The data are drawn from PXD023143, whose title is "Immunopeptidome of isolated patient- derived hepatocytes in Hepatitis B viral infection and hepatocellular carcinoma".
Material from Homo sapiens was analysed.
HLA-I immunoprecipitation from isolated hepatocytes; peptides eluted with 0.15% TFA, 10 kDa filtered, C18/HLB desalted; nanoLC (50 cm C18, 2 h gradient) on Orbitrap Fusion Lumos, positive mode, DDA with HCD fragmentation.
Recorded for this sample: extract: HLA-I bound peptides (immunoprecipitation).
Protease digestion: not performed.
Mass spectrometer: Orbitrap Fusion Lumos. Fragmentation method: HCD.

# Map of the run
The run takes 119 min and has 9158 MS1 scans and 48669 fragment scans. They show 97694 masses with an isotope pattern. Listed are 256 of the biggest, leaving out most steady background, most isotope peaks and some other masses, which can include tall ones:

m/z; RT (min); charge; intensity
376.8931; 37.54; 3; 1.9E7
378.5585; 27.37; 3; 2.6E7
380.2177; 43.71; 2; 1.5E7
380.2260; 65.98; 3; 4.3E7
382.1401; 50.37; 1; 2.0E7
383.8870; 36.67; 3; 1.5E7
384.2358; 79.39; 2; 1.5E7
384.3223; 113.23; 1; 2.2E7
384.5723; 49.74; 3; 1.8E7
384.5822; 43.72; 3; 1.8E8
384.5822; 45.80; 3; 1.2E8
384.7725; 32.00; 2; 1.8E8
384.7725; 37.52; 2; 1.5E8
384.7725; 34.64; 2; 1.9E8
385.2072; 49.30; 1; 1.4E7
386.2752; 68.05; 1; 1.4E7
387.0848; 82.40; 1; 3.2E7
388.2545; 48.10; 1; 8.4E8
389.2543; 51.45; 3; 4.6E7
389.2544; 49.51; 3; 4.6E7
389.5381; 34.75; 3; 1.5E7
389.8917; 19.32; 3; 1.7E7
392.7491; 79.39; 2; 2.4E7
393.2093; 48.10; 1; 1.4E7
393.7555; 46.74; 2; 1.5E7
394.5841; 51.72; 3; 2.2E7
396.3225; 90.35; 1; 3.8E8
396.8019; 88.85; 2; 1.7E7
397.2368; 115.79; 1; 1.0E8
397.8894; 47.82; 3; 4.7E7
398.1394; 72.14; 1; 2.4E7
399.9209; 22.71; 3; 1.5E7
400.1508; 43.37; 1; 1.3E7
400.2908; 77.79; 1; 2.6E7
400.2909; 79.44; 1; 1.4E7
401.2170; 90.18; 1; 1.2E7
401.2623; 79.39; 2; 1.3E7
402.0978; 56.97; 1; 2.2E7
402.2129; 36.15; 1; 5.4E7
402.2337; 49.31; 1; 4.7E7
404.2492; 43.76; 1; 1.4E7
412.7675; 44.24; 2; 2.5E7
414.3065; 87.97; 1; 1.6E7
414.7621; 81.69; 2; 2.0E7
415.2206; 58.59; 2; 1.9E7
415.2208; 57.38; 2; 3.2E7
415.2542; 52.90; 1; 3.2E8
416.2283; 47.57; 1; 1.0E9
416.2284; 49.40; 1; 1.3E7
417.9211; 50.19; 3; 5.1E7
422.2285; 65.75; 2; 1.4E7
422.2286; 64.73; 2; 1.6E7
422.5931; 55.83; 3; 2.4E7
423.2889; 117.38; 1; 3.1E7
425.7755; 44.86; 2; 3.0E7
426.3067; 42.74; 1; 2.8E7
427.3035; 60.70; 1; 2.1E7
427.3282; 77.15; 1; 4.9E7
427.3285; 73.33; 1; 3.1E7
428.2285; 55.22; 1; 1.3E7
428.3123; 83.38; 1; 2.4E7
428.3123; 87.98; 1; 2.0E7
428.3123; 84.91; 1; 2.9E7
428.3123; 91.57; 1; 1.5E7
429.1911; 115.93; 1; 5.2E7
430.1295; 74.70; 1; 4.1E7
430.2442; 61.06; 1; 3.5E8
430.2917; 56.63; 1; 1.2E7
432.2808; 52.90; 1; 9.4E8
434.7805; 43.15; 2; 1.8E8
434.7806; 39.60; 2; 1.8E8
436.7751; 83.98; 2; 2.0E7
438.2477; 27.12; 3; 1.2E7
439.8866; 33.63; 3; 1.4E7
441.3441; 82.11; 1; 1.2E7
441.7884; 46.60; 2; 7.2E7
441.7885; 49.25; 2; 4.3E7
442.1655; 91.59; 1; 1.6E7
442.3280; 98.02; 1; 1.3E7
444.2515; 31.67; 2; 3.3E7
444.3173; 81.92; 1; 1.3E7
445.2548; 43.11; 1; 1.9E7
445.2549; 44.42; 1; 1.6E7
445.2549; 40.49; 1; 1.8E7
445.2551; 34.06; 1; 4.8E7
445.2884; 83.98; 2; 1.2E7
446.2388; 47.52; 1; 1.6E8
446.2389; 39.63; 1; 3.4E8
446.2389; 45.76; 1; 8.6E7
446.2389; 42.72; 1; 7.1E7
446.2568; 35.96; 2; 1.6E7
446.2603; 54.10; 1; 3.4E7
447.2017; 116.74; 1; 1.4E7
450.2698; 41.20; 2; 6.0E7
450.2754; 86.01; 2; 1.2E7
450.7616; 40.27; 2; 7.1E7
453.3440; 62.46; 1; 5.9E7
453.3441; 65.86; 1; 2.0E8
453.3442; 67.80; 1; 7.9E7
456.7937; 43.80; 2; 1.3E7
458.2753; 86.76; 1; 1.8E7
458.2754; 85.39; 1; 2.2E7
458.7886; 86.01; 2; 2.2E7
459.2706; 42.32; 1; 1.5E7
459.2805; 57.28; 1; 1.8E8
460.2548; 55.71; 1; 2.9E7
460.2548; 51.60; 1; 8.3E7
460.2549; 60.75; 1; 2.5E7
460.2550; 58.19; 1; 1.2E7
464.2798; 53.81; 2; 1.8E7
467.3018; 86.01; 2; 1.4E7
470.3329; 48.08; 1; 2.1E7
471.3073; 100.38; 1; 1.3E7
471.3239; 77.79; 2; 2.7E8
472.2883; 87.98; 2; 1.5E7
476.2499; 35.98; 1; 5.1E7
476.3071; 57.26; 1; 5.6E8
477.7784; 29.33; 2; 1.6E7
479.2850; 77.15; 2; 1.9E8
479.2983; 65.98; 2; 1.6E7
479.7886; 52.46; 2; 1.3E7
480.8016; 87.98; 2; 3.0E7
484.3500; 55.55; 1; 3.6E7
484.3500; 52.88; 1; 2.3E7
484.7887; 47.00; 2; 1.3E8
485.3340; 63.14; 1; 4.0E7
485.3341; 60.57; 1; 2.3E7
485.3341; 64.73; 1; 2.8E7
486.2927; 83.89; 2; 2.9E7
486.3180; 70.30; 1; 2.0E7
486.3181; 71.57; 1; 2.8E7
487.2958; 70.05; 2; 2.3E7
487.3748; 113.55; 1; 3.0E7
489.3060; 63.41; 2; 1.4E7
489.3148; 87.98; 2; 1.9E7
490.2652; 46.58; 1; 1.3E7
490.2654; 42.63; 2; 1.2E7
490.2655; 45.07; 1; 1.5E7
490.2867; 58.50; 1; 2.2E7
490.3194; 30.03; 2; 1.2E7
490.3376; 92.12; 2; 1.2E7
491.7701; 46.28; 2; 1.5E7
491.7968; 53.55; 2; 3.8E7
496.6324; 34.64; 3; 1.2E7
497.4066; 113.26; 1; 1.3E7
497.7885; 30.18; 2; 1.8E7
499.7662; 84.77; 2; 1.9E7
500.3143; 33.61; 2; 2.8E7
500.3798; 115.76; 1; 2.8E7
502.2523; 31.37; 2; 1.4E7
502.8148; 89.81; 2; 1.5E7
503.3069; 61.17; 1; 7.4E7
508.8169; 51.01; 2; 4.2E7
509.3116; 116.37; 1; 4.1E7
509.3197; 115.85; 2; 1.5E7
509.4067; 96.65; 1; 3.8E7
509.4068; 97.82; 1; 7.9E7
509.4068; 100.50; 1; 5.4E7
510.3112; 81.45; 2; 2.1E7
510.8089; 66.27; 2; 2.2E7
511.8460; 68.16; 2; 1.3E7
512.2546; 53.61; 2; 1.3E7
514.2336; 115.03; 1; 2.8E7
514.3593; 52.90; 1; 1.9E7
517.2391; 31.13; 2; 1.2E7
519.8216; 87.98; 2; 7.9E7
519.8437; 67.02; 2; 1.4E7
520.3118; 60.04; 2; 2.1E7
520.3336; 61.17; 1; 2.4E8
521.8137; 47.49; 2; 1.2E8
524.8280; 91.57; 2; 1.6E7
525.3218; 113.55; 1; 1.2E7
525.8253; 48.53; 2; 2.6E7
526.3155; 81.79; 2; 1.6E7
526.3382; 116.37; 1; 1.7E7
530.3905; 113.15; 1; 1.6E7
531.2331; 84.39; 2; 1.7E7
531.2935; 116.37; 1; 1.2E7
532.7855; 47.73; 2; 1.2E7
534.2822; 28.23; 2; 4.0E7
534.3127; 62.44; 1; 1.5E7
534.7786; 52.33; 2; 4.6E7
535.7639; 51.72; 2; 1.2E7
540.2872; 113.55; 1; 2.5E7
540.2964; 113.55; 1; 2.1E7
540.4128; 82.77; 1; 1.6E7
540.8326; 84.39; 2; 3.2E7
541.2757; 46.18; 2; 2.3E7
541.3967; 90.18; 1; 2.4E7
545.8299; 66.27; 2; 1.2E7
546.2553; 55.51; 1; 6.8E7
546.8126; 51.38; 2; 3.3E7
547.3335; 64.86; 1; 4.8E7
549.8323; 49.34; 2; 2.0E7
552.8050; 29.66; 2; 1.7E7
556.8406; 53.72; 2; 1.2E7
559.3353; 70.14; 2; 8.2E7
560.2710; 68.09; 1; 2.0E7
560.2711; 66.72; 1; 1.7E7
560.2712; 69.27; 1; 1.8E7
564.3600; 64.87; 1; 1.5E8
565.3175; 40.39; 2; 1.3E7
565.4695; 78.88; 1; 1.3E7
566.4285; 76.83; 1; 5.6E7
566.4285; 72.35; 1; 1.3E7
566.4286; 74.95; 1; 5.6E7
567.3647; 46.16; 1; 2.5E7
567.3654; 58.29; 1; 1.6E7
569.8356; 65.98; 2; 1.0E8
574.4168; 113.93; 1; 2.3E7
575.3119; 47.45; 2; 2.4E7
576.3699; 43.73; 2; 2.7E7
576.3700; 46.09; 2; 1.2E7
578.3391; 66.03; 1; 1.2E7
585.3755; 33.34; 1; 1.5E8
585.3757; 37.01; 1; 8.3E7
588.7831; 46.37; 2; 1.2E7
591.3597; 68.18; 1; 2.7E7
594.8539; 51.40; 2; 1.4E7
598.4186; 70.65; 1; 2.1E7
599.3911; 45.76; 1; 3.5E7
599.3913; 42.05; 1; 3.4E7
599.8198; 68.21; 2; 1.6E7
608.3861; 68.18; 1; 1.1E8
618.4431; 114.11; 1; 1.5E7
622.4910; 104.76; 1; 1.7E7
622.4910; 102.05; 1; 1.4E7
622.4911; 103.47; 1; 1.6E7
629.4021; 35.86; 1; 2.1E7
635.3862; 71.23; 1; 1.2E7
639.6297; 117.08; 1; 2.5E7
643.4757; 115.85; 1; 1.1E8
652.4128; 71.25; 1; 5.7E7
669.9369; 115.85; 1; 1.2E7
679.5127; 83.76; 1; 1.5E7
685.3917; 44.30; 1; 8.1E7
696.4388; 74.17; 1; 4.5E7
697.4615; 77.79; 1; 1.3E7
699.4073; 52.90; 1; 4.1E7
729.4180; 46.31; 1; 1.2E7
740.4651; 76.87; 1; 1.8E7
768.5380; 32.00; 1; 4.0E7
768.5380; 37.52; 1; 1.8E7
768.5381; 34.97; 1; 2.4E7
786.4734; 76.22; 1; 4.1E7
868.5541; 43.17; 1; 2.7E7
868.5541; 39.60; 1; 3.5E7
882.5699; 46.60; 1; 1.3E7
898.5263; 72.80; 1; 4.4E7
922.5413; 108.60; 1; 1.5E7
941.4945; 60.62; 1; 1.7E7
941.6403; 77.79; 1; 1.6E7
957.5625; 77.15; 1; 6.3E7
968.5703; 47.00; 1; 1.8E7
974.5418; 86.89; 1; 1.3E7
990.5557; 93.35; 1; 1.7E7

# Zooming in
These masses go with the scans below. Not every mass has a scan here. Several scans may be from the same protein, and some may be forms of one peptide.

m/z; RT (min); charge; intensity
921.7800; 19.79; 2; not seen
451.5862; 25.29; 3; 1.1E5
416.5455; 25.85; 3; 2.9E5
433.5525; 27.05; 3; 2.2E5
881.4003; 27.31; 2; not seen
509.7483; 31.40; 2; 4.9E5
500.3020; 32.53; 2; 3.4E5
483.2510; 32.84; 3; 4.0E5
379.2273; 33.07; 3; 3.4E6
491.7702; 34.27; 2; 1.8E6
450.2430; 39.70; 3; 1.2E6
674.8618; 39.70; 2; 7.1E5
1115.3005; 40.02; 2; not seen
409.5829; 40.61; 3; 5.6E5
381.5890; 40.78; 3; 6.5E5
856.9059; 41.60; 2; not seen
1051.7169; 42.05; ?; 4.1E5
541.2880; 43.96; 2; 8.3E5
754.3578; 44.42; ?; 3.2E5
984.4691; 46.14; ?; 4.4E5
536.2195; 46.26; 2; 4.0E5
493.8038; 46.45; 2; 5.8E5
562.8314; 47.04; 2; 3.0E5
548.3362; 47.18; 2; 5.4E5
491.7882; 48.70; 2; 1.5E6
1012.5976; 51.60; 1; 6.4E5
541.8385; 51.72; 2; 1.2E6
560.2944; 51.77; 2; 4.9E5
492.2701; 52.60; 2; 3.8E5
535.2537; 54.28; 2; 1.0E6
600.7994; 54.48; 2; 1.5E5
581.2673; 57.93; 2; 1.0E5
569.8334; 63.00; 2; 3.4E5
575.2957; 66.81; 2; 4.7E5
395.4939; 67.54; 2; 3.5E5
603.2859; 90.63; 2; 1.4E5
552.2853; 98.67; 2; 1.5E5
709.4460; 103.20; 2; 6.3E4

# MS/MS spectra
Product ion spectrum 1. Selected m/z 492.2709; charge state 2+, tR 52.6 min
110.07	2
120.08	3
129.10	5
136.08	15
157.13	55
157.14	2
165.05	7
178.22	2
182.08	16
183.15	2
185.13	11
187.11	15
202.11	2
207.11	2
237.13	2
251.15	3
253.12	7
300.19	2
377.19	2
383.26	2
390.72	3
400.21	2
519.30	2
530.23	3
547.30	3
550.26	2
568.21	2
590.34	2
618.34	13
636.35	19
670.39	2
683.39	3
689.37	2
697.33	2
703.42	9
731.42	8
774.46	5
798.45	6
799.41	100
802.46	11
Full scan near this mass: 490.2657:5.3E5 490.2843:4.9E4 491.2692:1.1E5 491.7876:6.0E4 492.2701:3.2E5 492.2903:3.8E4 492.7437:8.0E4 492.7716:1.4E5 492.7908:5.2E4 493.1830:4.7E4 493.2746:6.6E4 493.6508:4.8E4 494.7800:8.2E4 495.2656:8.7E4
Ion assignments:
y1: 182.08
y2: 253.12
y6: 636.35
y7: 799.41
y7++: 400.21
b2: 185.13
b6: 618.34
b7: 731.42
b8: 802.46
a2: 157.13
a6: 590.34
a7: 703.42
a8: 774.46
internal YGR: 377.19
immonium Y: 136.08
Best hit: AIYGRGIAY
Probability: 0.90
Could also be: nothing close

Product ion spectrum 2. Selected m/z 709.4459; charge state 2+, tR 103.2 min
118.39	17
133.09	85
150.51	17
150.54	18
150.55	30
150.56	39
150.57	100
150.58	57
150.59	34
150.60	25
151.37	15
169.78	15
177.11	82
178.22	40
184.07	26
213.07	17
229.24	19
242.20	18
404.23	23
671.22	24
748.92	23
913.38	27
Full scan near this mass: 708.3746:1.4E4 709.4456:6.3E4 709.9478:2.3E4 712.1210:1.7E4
Ion assignments: none made
Best hit: unidentified

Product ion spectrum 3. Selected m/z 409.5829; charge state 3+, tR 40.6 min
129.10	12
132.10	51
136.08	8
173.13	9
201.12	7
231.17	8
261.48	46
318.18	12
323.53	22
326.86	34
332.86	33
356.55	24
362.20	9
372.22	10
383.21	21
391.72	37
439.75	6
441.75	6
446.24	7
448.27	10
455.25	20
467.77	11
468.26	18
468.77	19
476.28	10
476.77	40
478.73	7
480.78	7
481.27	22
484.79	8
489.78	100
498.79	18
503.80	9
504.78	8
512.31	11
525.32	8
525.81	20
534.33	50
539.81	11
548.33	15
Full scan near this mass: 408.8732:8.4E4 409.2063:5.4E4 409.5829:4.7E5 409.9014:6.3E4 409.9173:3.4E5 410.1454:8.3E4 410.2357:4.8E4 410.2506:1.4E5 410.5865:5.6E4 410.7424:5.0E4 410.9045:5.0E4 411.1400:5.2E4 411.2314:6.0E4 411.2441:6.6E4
Ion assignments:
y1: 132.10
y2: 231.17
b6++: 391.72
b7++: 448.27
b8++: 498.79
b9++: 548.33
b6-NH3++: 383.21
b7-NH3++: 439.75
b8-H2O++: 489.78
b9-NH3++: 539.81
Best hit: RPRRTDLTVL
Probability: 0.85
Could also be: anything else, probability 0.15

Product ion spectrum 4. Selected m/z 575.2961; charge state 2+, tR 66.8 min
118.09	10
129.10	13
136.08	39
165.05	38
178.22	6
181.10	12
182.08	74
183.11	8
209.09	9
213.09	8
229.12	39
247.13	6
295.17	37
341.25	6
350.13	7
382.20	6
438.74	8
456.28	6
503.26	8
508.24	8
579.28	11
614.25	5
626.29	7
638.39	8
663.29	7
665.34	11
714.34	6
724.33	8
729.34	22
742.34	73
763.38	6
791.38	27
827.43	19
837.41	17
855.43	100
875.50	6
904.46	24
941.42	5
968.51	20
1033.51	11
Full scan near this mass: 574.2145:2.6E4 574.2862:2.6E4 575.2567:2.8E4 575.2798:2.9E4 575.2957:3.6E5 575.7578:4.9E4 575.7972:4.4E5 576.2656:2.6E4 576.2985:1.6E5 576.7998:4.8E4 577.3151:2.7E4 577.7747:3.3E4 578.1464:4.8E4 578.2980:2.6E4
Ion assignments:
y1: 182.08
y2: 295.17
b4: 508.24
b5: 579.28
b6: 742.34
b7: 855.43
b8: 968.51
b6-H2O: 724.33
b7-H2O: 837.41
a6: 714.34
a7: 827.43
internal YDA: 350.13
immonium Y: 136.08
Best hit: KTYDAYILY
Probability: 0.99
Could also be: nothing close

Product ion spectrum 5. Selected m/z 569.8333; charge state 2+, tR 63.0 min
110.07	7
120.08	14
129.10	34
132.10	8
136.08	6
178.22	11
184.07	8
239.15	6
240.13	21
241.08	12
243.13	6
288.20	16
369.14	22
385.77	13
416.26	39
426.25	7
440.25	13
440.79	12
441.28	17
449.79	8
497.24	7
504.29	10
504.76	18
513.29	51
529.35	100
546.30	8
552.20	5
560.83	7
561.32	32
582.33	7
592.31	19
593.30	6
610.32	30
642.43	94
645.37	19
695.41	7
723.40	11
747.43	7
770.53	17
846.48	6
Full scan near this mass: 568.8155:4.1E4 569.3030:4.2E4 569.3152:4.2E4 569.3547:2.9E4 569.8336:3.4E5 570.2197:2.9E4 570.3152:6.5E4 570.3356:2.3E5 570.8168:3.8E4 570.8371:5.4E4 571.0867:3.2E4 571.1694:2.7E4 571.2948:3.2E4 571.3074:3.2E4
Ion assignments:
y1: 132.10
y2: 288.20
y3: 416.26
y4: 529.35
y5: 642.43
y6: 770.53
y6++: 385.77
y7++: 449.79
b2: 241.08
b3: 369.14
b4: 497.24
b5: 610.32
b6: 723.40
b8++: 504.29
y7-NH3++: 441.28
b5-H2O: 592.31
a5: 582.33
a6: 695.41
p-H2O++: 560.83
p-NH3++: 561.32
Best hit: (pyro)-QEQKLLQRL
Probability: 0.99
Could also be: nothing close

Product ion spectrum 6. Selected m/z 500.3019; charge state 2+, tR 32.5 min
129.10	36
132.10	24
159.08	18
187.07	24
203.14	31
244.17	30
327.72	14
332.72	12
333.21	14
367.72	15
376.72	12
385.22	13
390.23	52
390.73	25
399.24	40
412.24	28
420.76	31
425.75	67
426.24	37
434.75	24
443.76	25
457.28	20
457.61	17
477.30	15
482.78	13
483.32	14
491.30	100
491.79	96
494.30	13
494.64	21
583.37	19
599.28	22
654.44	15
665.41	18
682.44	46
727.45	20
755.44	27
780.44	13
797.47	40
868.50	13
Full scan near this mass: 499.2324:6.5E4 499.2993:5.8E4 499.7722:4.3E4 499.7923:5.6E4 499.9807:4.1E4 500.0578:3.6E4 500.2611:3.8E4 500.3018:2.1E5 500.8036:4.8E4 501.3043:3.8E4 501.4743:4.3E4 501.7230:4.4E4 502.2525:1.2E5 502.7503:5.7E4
Ion assignments:
y1: 132.10
y2: 203.14
b5: 583.37
b6: 682.44
b7: 797.47
b7++: 399.24
b8: 868.50
b8++: 434.75
y7-NH3: 755.44
b6-NH3: 665.41
b6-H2O++: 332.72
b6-NH3++: 333.21
b7-NH3: 780.44
b7-H2O++: 390.23
b7-NH3++: 390.73
b8-H2O++: 425.75
b8-NH3++: 426.24
a6: 654.44
p-H2O++: 491.30
p-NH3++: 491.79
internal DA-CO: 159.08
internal DA: 187.07
Best hit: QVRKAVDAL
Probability: 0.99
Could also be: nothing close

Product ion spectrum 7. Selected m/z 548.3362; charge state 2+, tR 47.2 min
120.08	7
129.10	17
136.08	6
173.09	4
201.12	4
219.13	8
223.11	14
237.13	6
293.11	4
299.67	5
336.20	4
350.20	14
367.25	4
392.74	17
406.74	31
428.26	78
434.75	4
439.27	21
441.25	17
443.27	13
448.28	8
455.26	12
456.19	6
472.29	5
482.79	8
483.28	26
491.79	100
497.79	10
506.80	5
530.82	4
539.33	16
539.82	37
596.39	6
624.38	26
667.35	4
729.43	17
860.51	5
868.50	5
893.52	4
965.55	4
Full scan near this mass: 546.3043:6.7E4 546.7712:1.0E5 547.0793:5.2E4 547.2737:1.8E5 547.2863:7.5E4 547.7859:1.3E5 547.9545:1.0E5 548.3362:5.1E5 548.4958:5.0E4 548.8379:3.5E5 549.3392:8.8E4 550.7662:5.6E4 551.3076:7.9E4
Ion assignments:
y2: 219.13
y4: 472.29
y7: 729.43
y8++: 443.27
y9++: 491.79
b3: 367.25
b6: 624.38
b8++: 439.27
b9++: 482.79
y2-H2O: 201.12
y4-NH3: 455.26
y8-NH3: 868.50
y8-NH3++: 434.75
y9-NH3: 965.55
y9-NH3++: 483.28
b8-NH3: 860.51
a6: 596.39
p-H2O++: 539.33
p-NH3++: 539.82
Best hit: LPRGSIPRSL
Probability: 0.98
Could also be: nothing close

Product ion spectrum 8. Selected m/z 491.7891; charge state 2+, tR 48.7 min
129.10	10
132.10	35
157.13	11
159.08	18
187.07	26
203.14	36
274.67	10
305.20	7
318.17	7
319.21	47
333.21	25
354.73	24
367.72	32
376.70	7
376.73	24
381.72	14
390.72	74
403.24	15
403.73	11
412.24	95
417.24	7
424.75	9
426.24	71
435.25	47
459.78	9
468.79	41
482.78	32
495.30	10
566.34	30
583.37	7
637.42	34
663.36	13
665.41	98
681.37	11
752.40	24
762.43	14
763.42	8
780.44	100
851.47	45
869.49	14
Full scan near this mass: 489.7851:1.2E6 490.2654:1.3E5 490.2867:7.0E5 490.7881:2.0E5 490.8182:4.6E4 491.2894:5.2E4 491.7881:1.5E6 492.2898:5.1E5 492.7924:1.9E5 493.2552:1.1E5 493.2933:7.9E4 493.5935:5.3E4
Relative to scan 6, the neutral mass is about 17.03 Da lighter. Recurring here: scan 6's y1 and y2. Moved by the same mass, divided by the ion's charge: scan 6's b5 to 566.34, b6 to 665.41, b7 to 780.44, b7++ to 390.72, b8 to 851.47.
Ion assignments:
y1: 132.10
y2: 203.14
y3: 318.17
y4: 417.24
b4: 495.30
b5: 566.34
b6: 665.41
b6++: 333.21
b7: 780.44
b7++: 390.72
b8: 851.47
b8++: 426.24
b5-H2O++: 274.67
b7-H2O: 762.43
b7-H2O++: 381.72
a6: 637.42
p-H2O++: 482.78
internal DA-CO: 159.08
internal DA: 187.07
Best hit: (pyro)-QVRKAVDAL
Probability: 0.99
Could also be: nothing close

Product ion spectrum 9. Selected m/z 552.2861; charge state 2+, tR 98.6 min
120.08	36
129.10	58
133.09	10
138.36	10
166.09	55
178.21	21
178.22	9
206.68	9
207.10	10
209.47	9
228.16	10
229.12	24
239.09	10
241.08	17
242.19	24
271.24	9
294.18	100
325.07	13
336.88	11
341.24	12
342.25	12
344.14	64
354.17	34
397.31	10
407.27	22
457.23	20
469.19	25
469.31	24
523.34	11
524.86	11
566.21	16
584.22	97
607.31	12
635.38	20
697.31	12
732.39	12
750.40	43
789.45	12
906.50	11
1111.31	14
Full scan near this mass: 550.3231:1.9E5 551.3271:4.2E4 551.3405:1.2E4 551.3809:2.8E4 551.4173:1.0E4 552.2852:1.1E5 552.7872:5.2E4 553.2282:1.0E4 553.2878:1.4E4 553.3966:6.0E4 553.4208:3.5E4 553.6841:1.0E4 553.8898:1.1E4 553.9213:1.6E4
Ion assignments:
y1: 166.09
y2: 294.18
y3: 407.27
y5: 635.38
y6: 750.40
b2: 241.08
b3: 354.17
b4: 469.19
b5: 584.22
b6: 697.31
y6-H2O: 732.39
b5-H2O: 566.21
internal LD: 229.12
internal LK: 242.19
internal LDD: 344.14
internal LDDI: 457.23
immonium F: 120.08
Best hit: (pyro)-QELDDILKF
Probability: 0.99
Could also be: nothing close

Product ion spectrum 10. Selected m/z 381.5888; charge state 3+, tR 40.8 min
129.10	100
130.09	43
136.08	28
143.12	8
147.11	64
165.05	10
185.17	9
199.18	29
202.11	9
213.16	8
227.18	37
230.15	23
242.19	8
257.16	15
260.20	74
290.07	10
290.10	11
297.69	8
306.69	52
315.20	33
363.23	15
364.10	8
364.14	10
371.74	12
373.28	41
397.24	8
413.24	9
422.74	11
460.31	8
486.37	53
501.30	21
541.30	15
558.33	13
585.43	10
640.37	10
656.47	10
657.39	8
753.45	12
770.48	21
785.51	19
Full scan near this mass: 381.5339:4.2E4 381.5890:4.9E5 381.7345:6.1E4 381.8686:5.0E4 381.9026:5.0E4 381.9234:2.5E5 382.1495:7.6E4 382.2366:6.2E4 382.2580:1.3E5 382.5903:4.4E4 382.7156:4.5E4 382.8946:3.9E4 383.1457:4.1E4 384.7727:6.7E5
Ion assignments:
y1: 147.11
y2: 260.20
y3: 373.28
y4: 486.37
y5: 585.43
y6: 656.47
y7: 785.51
b2: 230.15
b5: 558.33
b6: 657.39
b7: 770.48
y1-H2O: 129.10
y1-NH3: 130.09
y2-H2O: 242.19
b5-NH3: 541.30
b6-NH3: 640.37
b7-NH3: 753.45
internal VL-CO: 185.17
internal LL-CO: 199.18
internal VL: 213.16
internal LL: 227.18
internal EAVL: 413.24
Best hit: KTKEAVLLLK
Probability: 0.99
Could also be: nothing close

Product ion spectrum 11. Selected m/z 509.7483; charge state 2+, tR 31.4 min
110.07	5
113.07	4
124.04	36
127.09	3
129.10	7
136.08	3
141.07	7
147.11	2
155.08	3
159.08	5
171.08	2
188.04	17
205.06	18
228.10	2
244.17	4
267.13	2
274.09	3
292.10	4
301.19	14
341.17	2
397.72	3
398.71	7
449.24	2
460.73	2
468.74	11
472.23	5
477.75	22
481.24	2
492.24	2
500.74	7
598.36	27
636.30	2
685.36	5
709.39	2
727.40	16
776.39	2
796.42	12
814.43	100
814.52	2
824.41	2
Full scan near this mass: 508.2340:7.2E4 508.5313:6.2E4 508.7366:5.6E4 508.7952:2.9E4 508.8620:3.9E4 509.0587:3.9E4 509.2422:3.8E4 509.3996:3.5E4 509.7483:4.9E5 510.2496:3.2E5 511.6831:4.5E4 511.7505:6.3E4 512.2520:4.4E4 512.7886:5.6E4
Ion assignments:
y1: 147.11
y2: 244.17
y3: 301.19
y6: 598.36
y7: 727.40
y8: 814.43
y9++: 481.24
b2: 205.06
b3: 292.10
y1-H2O: 129.10
y7-H2O: 709.39
y8-H2O: 796.42
y8-H2O++: 398.71
y9-CH4SO++: 449.24
y9-H2O++: 472.23
b2-CH4SO: 141.07
b3-CH4SO: 228.10
b3-H2O: 274.09
p-CH4SO++: 477.75
p-H2O++: 500.74
internal GP-CO: 127.09
internal GP: 155.08
Best hit: GM(ox)SESPIGPK
Probability: 0.99
Could also be: nothing close

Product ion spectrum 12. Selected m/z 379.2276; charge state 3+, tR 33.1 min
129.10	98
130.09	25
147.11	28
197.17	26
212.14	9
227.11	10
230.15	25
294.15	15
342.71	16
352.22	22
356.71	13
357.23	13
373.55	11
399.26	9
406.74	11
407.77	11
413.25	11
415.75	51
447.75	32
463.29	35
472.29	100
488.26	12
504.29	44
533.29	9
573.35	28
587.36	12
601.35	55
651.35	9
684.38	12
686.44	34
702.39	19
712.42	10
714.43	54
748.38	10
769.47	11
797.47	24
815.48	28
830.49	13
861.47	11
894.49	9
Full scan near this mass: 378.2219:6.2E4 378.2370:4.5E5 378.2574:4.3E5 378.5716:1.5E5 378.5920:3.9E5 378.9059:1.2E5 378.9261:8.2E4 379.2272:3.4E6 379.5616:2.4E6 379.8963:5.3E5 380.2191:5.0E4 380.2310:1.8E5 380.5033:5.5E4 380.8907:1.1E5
Ion assignments:
y1: 147.11
y2: 294.15
y5: 651.35
y7: 894.49
y7++: 447.75
y8++: 504.29
y1-H2O: 129.10
y1-NH3: 130.09
y2-CH4SO: 230.15
y5-CH4SO: 587.36
y7-CH4SO: 830.49
y7-CH4SO++: 415.75
y8-CH4SO++: 472.29
b6-NH3: 712.42
b6-NH3++: 356.71
b7-NH3++: 413.25
p-NH3+++: 373.55
internal ISR: 357.23
internal SRPF: 488.26
Best hit: KISRPFLM(ox)K
Probability: 0.99
Could also be: nothing close

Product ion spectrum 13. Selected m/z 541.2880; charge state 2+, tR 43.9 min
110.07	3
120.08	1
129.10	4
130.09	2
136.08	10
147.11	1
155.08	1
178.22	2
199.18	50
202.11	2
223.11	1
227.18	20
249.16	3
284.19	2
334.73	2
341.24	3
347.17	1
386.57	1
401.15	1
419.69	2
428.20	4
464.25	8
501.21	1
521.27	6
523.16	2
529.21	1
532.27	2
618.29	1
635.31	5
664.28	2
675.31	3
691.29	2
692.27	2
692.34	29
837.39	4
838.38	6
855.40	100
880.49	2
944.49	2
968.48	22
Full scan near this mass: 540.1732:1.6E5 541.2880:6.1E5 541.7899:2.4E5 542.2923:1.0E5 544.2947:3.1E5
Ion assignments:
y1: 147.11
y4: 464.25
y5: 521.27
y6: 635.31
y7: 692.34
y8: 855.40
y8++: 428.20
y9: 968.48
b2: 227.18
y1-H2O: 129.10
y1-NH3: 130.09
y6-NH3: 618.29
y7-NH3: 675.31
y8-NH3: 838.38
y8-NH3++: 419.69
a2: 199.18
internal GP: 155.08
immonium Y: 136.08
Best hit: ILYGNGPGYK
Probability: 0.99
Could also be: nothing close

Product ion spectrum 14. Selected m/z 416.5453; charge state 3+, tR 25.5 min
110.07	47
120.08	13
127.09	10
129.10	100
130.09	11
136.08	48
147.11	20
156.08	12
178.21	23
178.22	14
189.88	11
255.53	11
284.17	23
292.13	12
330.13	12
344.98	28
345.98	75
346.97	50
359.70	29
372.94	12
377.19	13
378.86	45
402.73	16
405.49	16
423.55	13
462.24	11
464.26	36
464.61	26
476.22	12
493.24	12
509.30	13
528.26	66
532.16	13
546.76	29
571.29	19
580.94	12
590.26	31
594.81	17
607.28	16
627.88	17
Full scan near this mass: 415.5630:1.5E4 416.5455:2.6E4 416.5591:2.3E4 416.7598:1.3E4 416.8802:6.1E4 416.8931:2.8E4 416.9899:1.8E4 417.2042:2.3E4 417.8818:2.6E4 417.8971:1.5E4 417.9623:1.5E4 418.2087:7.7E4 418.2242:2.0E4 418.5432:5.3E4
Ion assignments:
y1: 147.11
y2: 284.17
y4: 528.26
b4: 493.24
b5: 607.28
y1-H2O: 129.10
y1-NH3: 130.09
y4-CH4SO: 464.26
b4-NH3: 476.22
b5-NH3: 590.26
immonium H: 110.07
immonium Y: 136.08
Best hit: KSNYNLPM(ox)HK
Probability: 0.95
Could also be: nothing close

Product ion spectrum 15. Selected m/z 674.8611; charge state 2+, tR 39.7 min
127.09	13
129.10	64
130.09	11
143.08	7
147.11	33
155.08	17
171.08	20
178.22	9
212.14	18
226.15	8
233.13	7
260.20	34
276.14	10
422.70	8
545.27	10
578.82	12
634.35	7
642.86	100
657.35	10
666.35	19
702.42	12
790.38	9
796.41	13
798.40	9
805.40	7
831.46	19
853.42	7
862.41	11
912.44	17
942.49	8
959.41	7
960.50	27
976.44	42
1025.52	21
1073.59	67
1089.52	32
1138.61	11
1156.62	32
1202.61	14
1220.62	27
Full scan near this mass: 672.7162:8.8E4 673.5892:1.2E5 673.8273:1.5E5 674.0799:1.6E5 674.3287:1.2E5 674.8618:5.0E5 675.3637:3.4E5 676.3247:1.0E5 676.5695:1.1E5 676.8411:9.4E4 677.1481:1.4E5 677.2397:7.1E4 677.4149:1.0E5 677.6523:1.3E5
Ion assignments:
y1: 147.11
y2: 260.20
y6: 702.42
y7: 831.46
y8: 960.50
y9: 1073.59
y10: 1220.62
b2: 276.14
b7: 862.41
b8: 976.44
b9: 1089.52
b9++: 545.27
b10: 1202.61
y1-H2O: 129.10
y1-NH3: 130.09
y8-H2O: 942.49
y10-CH4SO: 1156.62
b2-CH4SO: 212.14
b7-CH4SO: 798.40
b7-H2O++: 422.70
b8-CH4SO: 912.44
b8-NH3: 959.41
b9-CH4SO: 1025.52
b10-CH4SO: 1138.61
p-CH4SO++: 642.86
p-NH3++: 666.35
Best hit: KM(ox)LEENTNILK
Probability: 0.99
Could also be: nothing close

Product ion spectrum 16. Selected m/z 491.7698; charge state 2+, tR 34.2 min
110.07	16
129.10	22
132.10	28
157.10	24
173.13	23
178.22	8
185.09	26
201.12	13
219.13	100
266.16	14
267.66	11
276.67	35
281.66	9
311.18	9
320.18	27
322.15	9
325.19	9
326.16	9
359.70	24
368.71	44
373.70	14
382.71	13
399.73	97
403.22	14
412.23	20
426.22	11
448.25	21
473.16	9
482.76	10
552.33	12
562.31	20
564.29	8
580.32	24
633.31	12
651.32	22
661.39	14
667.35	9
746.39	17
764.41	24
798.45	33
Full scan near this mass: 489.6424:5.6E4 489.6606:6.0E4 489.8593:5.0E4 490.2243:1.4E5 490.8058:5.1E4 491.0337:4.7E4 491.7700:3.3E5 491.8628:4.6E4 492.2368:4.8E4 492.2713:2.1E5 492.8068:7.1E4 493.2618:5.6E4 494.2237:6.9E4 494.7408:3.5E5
Ion assignments:
y1: 132.10
y2: 219.13
y6: 661.39
y7: 798.45
y7++: 399.73
y8++: 448.25
b2: 185.09
b3: 322.15
b5: 564.29
b6: 651.32
b6++: 326.16
b7: 764.41
b7++: 382.71
b8++: 426.22
y2-H2O: 201.12
b6-H2O: 633.31
b7-H2O: 746.39
b7-H2O++: 373.70
a2: 157.10
p-H2O++: 482.76
internal HK: 266.16
immonium H: 110.07
Best hit: SPHKNSISL
Probability: 0.99
Could also be: nothing close

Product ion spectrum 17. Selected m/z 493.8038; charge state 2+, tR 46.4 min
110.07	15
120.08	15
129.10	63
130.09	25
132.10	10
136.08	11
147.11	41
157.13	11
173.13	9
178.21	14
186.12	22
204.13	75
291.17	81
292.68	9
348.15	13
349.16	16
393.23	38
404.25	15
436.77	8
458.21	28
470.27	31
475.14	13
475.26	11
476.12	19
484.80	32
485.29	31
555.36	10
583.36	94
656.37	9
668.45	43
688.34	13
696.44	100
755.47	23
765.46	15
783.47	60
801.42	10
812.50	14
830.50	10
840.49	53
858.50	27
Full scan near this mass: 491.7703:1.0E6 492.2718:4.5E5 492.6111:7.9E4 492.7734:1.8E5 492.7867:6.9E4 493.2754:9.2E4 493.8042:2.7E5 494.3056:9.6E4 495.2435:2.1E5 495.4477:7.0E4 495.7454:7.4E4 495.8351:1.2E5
Ion assignments:
y1: 147.11
y2: 204.13
y3: 291.17
y4: 404.25
y8: 830.50
b4: 470.27
b5: 583.36
b6: 696.44
b7: 783.47
b8: 840.49
y1-H2O: 129.10
y1-NH3: 130.09
y2-H2O: 186.12
b7-H2O: 765.46
a5: 555.36
a6: 668.45
a7: 755.47
a8: 812.50
p-H2O++: 484.80
p-NH3++: 485.29
Best hit: RLAELLSGK
Probability: 0.99
Could also be: nothing close

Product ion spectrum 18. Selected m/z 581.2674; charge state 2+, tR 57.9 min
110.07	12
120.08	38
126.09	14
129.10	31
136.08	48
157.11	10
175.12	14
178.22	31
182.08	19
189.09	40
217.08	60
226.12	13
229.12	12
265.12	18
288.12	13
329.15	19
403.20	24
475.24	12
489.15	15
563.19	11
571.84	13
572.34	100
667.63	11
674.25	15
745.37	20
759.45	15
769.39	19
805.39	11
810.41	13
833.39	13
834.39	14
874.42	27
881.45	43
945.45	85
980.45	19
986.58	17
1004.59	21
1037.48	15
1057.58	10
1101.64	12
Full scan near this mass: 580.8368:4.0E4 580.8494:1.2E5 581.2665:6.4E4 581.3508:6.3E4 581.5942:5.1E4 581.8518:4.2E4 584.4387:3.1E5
Ion assignments:
y1: 182.08
y2: 329.15
y5: 745.37
y6: 874.42
y7: 945.45
b2: 217.08
b3: 288.12
b7: 833.39
b8: 980.45
y6-CH4SO: 810.41
y7-CH4SO: 881.45
b7-CH4SO: 769.39
a2: 189.09
a7: 805.39
immonium F: 120.08
immonium Y: 136.08
Best hit: SEAEM(ox)RLFY
Probability: 0.99
Could also be: nothing close

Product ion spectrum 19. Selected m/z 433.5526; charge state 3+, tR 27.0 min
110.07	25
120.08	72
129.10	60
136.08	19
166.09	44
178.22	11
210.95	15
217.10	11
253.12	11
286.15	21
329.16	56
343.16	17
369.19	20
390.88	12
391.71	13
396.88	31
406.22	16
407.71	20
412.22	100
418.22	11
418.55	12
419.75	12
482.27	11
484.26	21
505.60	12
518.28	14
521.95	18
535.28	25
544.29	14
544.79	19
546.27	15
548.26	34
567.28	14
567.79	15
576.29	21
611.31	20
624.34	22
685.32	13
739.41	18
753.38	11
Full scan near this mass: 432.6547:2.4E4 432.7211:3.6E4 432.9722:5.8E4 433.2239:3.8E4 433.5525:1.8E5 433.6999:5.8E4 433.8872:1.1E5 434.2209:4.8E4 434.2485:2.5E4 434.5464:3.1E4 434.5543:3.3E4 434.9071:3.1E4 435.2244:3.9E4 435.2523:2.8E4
Ion assignments:
y1: 166.09
y2: 253.12
y5: 624.34
y6: 753.38
b2: 286.15
b3++: 217.10
b4: 546.27
b9++: 567.28
b3-CH4SO: 369.19
b4-CH4SO: 482.27
b5-CH4SO: 611.31
b6-CH4SO: 739.41
a4: 518.28
p-CH4SO+++: 412.22
immonium F: 120.08
b9++ 13C: 567.79
Best hit: REM(ox)LEKKDSF
Probability: 0.99
Could also be: nothing close

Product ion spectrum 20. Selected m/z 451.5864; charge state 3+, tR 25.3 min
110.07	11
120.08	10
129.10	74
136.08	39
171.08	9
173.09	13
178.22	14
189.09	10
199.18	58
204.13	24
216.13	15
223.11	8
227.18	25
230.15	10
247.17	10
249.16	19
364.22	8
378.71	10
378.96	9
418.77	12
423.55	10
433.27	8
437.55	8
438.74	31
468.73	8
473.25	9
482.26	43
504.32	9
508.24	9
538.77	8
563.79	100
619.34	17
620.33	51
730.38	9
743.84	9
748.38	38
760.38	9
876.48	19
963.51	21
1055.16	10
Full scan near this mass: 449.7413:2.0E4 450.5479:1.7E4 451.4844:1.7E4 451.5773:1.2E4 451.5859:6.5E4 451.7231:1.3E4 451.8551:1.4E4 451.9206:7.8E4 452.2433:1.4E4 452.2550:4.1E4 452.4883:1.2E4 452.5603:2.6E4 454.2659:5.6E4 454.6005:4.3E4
Ion assignments:
y2: 204.13
y4: 433.27
y5: 504.32
y6: 619.34
y7: 748.38
y8: 876.48
y8++: 438.74
y9: 963.51
y9++: 482.26
y10++: 563.79
y11++: 620.33
b2: 227.18
y1-H2O: 129.10
y7-H2O: 730.38
y9-H2O++: 473.25
a2: 199.18
internal AT: 173.09
internal SK: 216.13
internal TK: 230.15
internal YSKE: 508.24
immonium Y: 136.08
Best hit: ILYSKEDATKGK
Probability: 0.99
Could also be: nothing close

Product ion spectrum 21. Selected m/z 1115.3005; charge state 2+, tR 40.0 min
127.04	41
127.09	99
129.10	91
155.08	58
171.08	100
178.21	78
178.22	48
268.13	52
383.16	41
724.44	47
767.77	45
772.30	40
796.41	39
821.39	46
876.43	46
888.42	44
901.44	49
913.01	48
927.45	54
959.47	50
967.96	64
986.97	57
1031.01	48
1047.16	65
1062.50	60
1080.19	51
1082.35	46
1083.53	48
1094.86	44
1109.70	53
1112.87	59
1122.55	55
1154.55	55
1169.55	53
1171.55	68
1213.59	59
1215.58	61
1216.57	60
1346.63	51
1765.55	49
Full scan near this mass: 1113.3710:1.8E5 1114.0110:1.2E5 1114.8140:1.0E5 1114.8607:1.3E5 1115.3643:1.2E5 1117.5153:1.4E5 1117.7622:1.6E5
Ion assignments: none made
Best hit: no peptide assigned

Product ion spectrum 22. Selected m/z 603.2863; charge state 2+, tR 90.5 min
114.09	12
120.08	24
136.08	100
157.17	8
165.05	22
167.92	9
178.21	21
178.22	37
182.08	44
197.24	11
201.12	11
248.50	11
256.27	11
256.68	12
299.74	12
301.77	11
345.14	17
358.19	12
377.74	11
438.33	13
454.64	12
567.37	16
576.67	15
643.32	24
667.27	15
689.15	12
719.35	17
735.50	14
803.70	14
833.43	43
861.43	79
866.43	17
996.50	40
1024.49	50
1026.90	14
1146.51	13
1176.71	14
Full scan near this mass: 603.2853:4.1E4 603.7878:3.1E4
Ion assignments:
y1: 182.08
y2: 345.14
y5: 719.35
y6: 866.43
b5: 643.32
b7: 861.43
b8: 1024.49
a7: 833.43
a8: 996.50
immonium F: 120.08
immonium Y: 136.08
Best hit: (pyro)-QEVFRFAYY
Probability: 0.99
Could also be: nothing close

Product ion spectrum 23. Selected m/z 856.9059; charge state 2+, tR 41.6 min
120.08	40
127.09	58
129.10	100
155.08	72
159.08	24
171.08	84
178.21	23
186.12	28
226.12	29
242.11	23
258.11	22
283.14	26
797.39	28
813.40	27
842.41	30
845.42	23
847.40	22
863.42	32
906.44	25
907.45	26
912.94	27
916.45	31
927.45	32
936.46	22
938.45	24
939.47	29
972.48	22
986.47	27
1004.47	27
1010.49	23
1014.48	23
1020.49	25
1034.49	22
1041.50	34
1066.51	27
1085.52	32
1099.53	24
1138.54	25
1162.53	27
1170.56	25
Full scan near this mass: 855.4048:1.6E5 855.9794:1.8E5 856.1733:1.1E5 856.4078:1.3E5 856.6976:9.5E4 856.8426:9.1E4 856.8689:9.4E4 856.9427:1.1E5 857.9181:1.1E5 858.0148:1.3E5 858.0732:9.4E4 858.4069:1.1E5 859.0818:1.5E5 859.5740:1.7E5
Ion assignments: none made
Best hit: unassigned

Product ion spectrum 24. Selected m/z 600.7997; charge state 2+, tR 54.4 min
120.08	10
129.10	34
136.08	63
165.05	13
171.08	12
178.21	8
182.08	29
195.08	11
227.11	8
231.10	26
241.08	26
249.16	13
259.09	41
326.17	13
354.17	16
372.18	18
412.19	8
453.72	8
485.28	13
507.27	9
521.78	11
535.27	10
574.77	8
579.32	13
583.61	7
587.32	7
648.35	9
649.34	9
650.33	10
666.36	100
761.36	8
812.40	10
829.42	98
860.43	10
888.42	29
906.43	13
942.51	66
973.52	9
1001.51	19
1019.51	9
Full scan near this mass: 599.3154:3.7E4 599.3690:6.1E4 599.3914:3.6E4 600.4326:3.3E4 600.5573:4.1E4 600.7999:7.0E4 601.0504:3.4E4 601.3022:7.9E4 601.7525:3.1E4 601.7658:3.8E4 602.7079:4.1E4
Ion assignments:
y1: 182.08
y4: 579.32
y5: 666.36
y6: 829.42
y7: 942.51
b2: 259.09
b3: 372.18
b7: 906.43
b7++: 453.72
b8: 1019.51
y5-H2O: 648.35
y6-NH3: 812.40
b2-H2O: 241.08
b3-H2O: 354.17
b7-H2O: 888.42
b8-H2O: 1001.51
a2: 231.10
internal SRQL: 485.28
internal YSRQ: 535.27
immonium Y: 136.08
Best hit: EELYSRQLY
Probability: 0.99
Could also be: nothing close

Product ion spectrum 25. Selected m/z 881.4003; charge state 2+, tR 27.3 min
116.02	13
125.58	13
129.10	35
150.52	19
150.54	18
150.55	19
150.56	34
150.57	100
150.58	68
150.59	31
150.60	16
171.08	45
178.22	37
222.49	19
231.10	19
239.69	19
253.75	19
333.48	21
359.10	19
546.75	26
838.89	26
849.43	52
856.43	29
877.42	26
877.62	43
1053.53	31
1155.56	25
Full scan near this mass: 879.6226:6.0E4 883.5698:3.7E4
Ion assignments: none made
Best hit: no reliable match

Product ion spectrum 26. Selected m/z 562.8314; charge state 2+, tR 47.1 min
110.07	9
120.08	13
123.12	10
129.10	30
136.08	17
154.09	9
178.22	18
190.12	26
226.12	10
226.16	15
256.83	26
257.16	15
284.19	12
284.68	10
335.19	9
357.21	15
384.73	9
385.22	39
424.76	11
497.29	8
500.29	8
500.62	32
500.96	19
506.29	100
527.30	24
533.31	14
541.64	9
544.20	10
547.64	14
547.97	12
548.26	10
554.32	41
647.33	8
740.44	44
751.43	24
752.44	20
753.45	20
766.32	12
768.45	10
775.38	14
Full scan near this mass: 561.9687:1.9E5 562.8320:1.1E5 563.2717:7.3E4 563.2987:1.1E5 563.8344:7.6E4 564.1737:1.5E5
Ion assignments:
y3: 357.21
y6: 740.44
b3: 385.22
b5++: 335.19
b6: 768.45
b6++: 384.73
b8++: 497.29
b6-NH3: 751.43
p-NH3++: 554.32
Best hit: RLDQRVPQI
Probability: 0.65
Could also be: anything else, probability 0.35

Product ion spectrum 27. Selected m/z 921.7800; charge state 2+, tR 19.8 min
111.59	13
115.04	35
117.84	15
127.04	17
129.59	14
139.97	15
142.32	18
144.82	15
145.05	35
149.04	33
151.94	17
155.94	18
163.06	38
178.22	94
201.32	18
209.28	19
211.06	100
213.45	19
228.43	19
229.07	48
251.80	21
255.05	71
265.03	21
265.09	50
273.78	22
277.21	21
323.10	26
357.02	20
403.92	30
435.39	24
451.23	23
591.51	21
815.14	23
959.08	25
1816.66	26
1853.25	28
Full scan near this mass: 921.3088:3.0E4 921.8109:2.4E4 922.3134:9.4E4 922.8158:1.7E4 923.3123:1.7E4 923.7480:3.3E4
Ion assignments: none made
Best hit: no reliable match

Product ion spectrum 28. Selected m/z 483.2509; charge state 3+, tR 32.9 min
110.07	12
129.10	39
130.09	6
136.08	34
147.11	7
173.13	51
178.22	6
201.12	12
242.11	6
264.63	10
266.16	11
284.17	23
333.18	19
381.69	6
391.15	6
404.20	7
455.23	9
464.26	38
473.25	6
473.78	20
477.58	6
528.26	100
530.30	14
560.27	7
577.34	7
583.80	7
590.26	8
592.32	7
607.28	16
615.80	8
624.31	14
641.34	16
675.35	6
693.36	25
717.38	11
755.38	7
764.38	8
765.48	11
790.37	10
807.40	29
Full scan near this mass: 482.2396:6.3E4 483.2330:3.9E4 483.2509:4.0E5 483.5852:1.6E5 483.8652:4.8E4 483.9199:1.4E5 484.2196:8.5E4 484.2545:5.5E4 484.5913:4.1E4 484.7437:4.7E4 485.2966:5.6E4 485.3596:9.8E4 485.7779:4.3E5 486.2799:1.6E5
Against scan 14, this peptide measures about 200.12 Da heavier. The peaks in common include that scan's y1, y2 and y4. Shifted by that mass: that scan's b4 to 693.36 (b6 here), b5 to 807.40 (b7 here).
Ion assignments:
y1: 147.11
y2: 284.17
y4: 528.26
y4++: 264.63
y5: 641.34
y6: 755.38
y9++: 560.27
y10++: 624.31
b2: 201.12
b5: 530.30
b6: 693.36
b7: 807.40
b7++: 404.20
y1-H2O: 129.10
y1-NH3: 130.09
y2-H2O: 266.16
y4-CH4SO: 464.26
y5-CH4SO: 577.34
y10-CH4SO++: 592.32
y10-NH3++: 615.80
b6-H2O: 675.35
b7-NH3: 790.37
a2: 173.13
p-NH3+++: 477.58
immonium H: 110.07
immonium Y: 136.08
Best hit: SLKSNYNLPM(ox)HK
Probability: 0.99
Could also be: nothing close

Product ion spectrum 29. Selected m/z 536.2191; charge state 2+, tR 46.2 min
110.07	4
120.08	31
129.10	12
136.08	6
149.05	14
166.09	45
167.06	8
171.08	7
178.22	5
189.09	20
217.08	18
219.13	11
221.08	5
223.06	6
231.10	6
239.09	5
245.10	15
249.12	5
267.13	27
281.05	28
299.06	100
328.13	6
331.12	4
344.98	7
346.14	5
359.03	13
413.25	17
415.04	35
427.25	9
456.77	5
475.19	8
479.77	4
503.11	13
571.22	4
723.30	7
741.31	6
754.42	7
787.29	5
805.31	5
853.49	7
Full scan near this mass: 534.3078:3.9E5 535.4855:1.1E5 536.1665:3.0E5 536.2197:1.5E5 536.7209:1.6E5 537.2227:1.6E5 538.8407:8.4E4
Ion assignments:
y1: 166.09
y2: 267.13
y6: 741.31
b2: 217.08
b3: 331.12
b7: 805.31
y2-H2O: 249.12
y6-H2O: 723.30
b7-H2O: 787.29
a2: 189.09
internal PM(ox)T-H2O: 328.13
internal PM(ox)T: 346.14
internal PM(ox)TE: 475.19
immonium F: 120.08
Best hit: SENPM(ox)TETF
Probability: 0.99
Could also be: nothing close

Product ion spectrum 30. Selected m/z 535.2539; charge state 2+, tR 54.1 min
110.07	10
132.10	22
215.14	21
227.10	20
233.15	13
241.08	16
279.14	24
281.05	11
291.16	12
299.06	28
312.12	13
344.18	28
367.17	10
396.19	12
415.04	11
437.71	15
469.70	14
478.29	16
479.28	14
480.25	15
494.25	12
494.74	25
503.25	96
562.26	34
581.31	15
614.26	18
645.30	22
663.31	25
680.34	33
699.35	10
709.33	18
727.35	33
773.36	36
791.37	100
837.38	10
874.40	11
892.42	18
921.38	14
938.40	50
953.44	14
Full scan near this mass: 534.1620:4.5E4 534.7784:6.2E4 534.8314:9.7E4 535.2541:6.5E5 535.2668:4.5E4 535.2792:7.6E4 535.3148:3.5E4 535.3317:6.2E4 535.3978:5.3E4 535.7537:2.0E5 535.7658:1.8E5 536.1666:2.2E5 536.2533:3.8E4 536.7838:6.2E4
Ion assignments:
y1: 132.10
y2: 279.14
y5: 645.30
b2: 241.08
b3: 312.12
b5: 562.26
b6: 663.31
b7: 791.37
b7++: 396.19
b8: 938.40
b8++: 469.70
y2-CH4SO: 215.14
y5-CH4SO: 581.31
b7-H2O: 773.36
b8-CH4SO: 874.40
b8-NH3: 921.38
p-CH4SO++: 503.25
internal HTQ: 367.17
internal LHTQ: 480.25
immonium H: 110.07
Best hit: (pyro)-QEALHTQM(ox)L
Probability: 0.99
Could also be: nothing close

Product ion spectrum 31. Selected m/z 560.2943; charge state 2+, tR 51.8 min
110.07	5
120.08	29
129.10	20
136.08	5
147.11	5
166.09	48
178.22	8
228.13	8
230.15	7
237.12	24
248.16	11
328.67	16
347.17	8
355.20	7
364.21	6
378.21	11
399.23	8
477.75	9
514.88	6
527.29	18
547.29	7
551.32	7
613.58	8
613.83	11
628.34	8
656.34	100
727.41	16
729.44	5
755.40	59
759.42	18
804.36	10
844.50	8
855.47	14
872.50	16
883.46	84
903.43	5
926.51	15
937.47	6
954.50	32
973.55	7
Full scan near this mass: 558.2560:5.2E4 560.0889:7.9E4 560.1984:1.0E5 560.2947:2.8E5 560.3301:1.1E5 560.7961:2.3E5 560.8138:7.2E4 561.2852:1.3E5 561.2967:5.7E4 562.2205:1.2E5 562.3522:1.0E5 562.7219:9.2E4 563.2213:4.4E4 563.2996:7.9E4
Ion assignments:
y1: 166.09
y2: 237.12
b3: 399.23
b4: 527.29
b5: 656.34
b5++: 328.67
b6: 755.40
b6++: 378.21
b7: 883.46
b8: 954.50
b8++: 477.75
y3-H2O: 347.17
b8-NH3: 937.47
a5: 628.34
a6: 727.41
a7: 855.47
a8: 926.51
internal VQ: 228.13
immonium F: 120.08
Best hit: REIQEVQAF
Probability: 0.99
Could also be: nothing close

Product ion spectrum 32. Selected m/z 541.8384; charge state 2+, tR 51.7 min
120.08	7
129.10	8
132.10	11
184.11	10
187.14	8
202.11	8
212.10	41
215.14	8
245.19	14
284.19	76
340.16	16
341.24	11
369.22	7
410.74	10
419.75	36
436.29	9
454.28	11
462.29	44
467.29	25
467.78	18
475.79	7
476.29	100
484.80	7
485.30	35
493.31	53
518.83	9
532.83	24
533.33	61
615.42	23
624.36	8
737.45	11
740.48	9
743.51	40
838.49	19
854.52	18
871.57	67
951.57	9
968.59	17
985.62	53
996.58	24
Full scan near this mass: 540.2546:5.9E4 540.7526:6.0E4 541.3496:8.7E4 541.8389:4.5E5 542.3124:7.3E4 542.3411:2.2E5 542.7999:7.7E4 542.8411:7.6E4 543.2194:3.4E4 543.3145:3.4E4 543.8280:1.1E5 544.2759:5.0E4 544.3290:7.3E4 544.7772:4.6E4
Ion assignments:
y1: 132.10
y2: 245.19
y5: 615.42
y6: 743.51
y7: 871.57
y7++: 436.29
y8: 985.62
y8++: 493.31
b2: 212.10
b3: 340.16
b5: 624.36
b6: 737.45
b6++: 369.22
b7: 838.49
b7++: 419.75
b8: 951.57
b8++: 476.29
y8-NH3: 968.59
y8-NH3++: 484.80
b7-H2O++: 410.74
b8-H2O++: 467.29
b8-NH3++: 467.78
a2: 184.11
p-H2O++: 532.83
p-NH3++: 533.33
internal LT-CO: 187.14
internal LT: 215.14
Best hit: PNQKRLTLL
Probability: 0.99
Could also be: nothing close

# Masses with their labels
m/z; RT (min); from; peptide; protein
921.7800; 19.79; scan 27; not assigned; -
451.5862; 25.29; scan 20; ILYSKEDATKGK; TMED10
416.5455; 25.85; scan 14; KSNYNLPM(ox)HK; RPL4
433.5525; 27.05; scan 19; REM(ox)LEKKDSF; ITPR2
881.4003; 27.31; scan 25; not assigned; -
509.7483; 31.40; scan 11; GM(ox)SESPIGPK; TNS3
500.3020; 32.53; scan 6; QVRKAVDAL; RSL1D1
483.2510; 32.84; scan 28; SLKSNYNLPM(ox)HK; RPL4
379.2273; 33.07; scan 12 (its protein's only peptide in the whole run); KISRPFLM(ox)K; NOSTRIN (rests on one peptide)
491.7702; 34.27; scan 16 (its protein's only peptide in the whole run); SPHKNSISL; PALMD (rests on one peptide)
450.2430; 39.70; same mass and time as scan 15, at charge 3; KM(ox)LEENTNILK; TMOD3
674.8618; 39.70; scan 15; KM(ox)LEENTNILK; TMOD3
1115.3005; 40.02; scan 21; not assigned; -
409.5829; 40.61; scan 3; RPRRTDLTVL; POLR2E
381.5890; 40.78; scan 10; KTKEAVLLLK; RPL4
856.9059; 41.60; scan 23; not assigned; -
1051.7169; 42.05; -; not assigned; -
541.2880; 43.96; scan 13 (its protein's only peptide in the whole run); ILYGNGPGYK; ALPL (rests on one peptide)
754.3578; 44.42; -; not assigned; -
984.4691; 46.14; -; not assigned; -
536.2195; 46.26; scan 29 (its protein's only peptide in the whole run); SENPM(ox)TETF; TENT5A (rests on one peptide)
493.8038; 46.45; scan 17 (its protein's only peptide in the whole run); RLAELLSGK; CAPN15 (rests on one peptide)
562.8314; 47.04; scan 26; RLDQRVPQI (uncertain); COL6A3, if the peptide is right
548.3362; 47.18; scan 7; LPRGSIPRSL; MCM6
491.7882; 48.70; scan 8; (pyro)-QVRKAVDAL; RSL1D1
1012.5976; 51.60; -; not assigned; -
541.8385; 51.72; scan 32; PNQKRLTLL; ACSL4
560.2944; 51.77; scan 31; REIQEVQAF; MACF1
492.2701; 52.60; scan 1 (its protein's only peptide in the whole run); AIYGRGIAY; TTC13 (rests on one peptide)
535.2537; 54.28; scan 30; (pyro)-QEALHTQM(ox)L; TLN1
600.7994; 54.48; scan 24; EELYSRQLY; UBA7
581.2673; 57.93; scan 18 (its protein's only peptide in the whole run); SEAEM(ox)RLFY; DHX37 (rests on one peptide)
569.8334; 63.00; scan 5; (pyro)-QEQKLLQRL; MACF1 (or a close relative)
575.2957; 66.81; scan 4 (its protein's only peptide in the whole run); KTYDAYILY; IL1R1 (rests on one peptide)
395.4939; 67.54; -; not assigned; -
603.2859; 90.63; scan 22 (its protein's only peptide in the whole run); (pyro)-QEVFRFAYY; APH1A (rests on one peptide)
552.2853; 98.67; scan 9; (pyro)-QELDDILKF; CHD4 (or a close relative)
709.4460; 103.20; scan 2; not assigned; -

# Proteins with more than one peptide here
- Scans 5 and 31: 2 peptides of Microtubule-actin cross-linking factor 1, isoforms 1/2/3/4/5 (MACF1, Q9UPN3). These scans cover residues 2577-2585 and 5385-5393 of its 7388 residues. 1 of the peptides could also come from a close relative.
- Scans 10, 14 and 28: 3 peptides of Large ribosomal subunit protein uL4 (RPL4, P36578). These scans cover residues 163-172 and 272-283 of its 427 residues.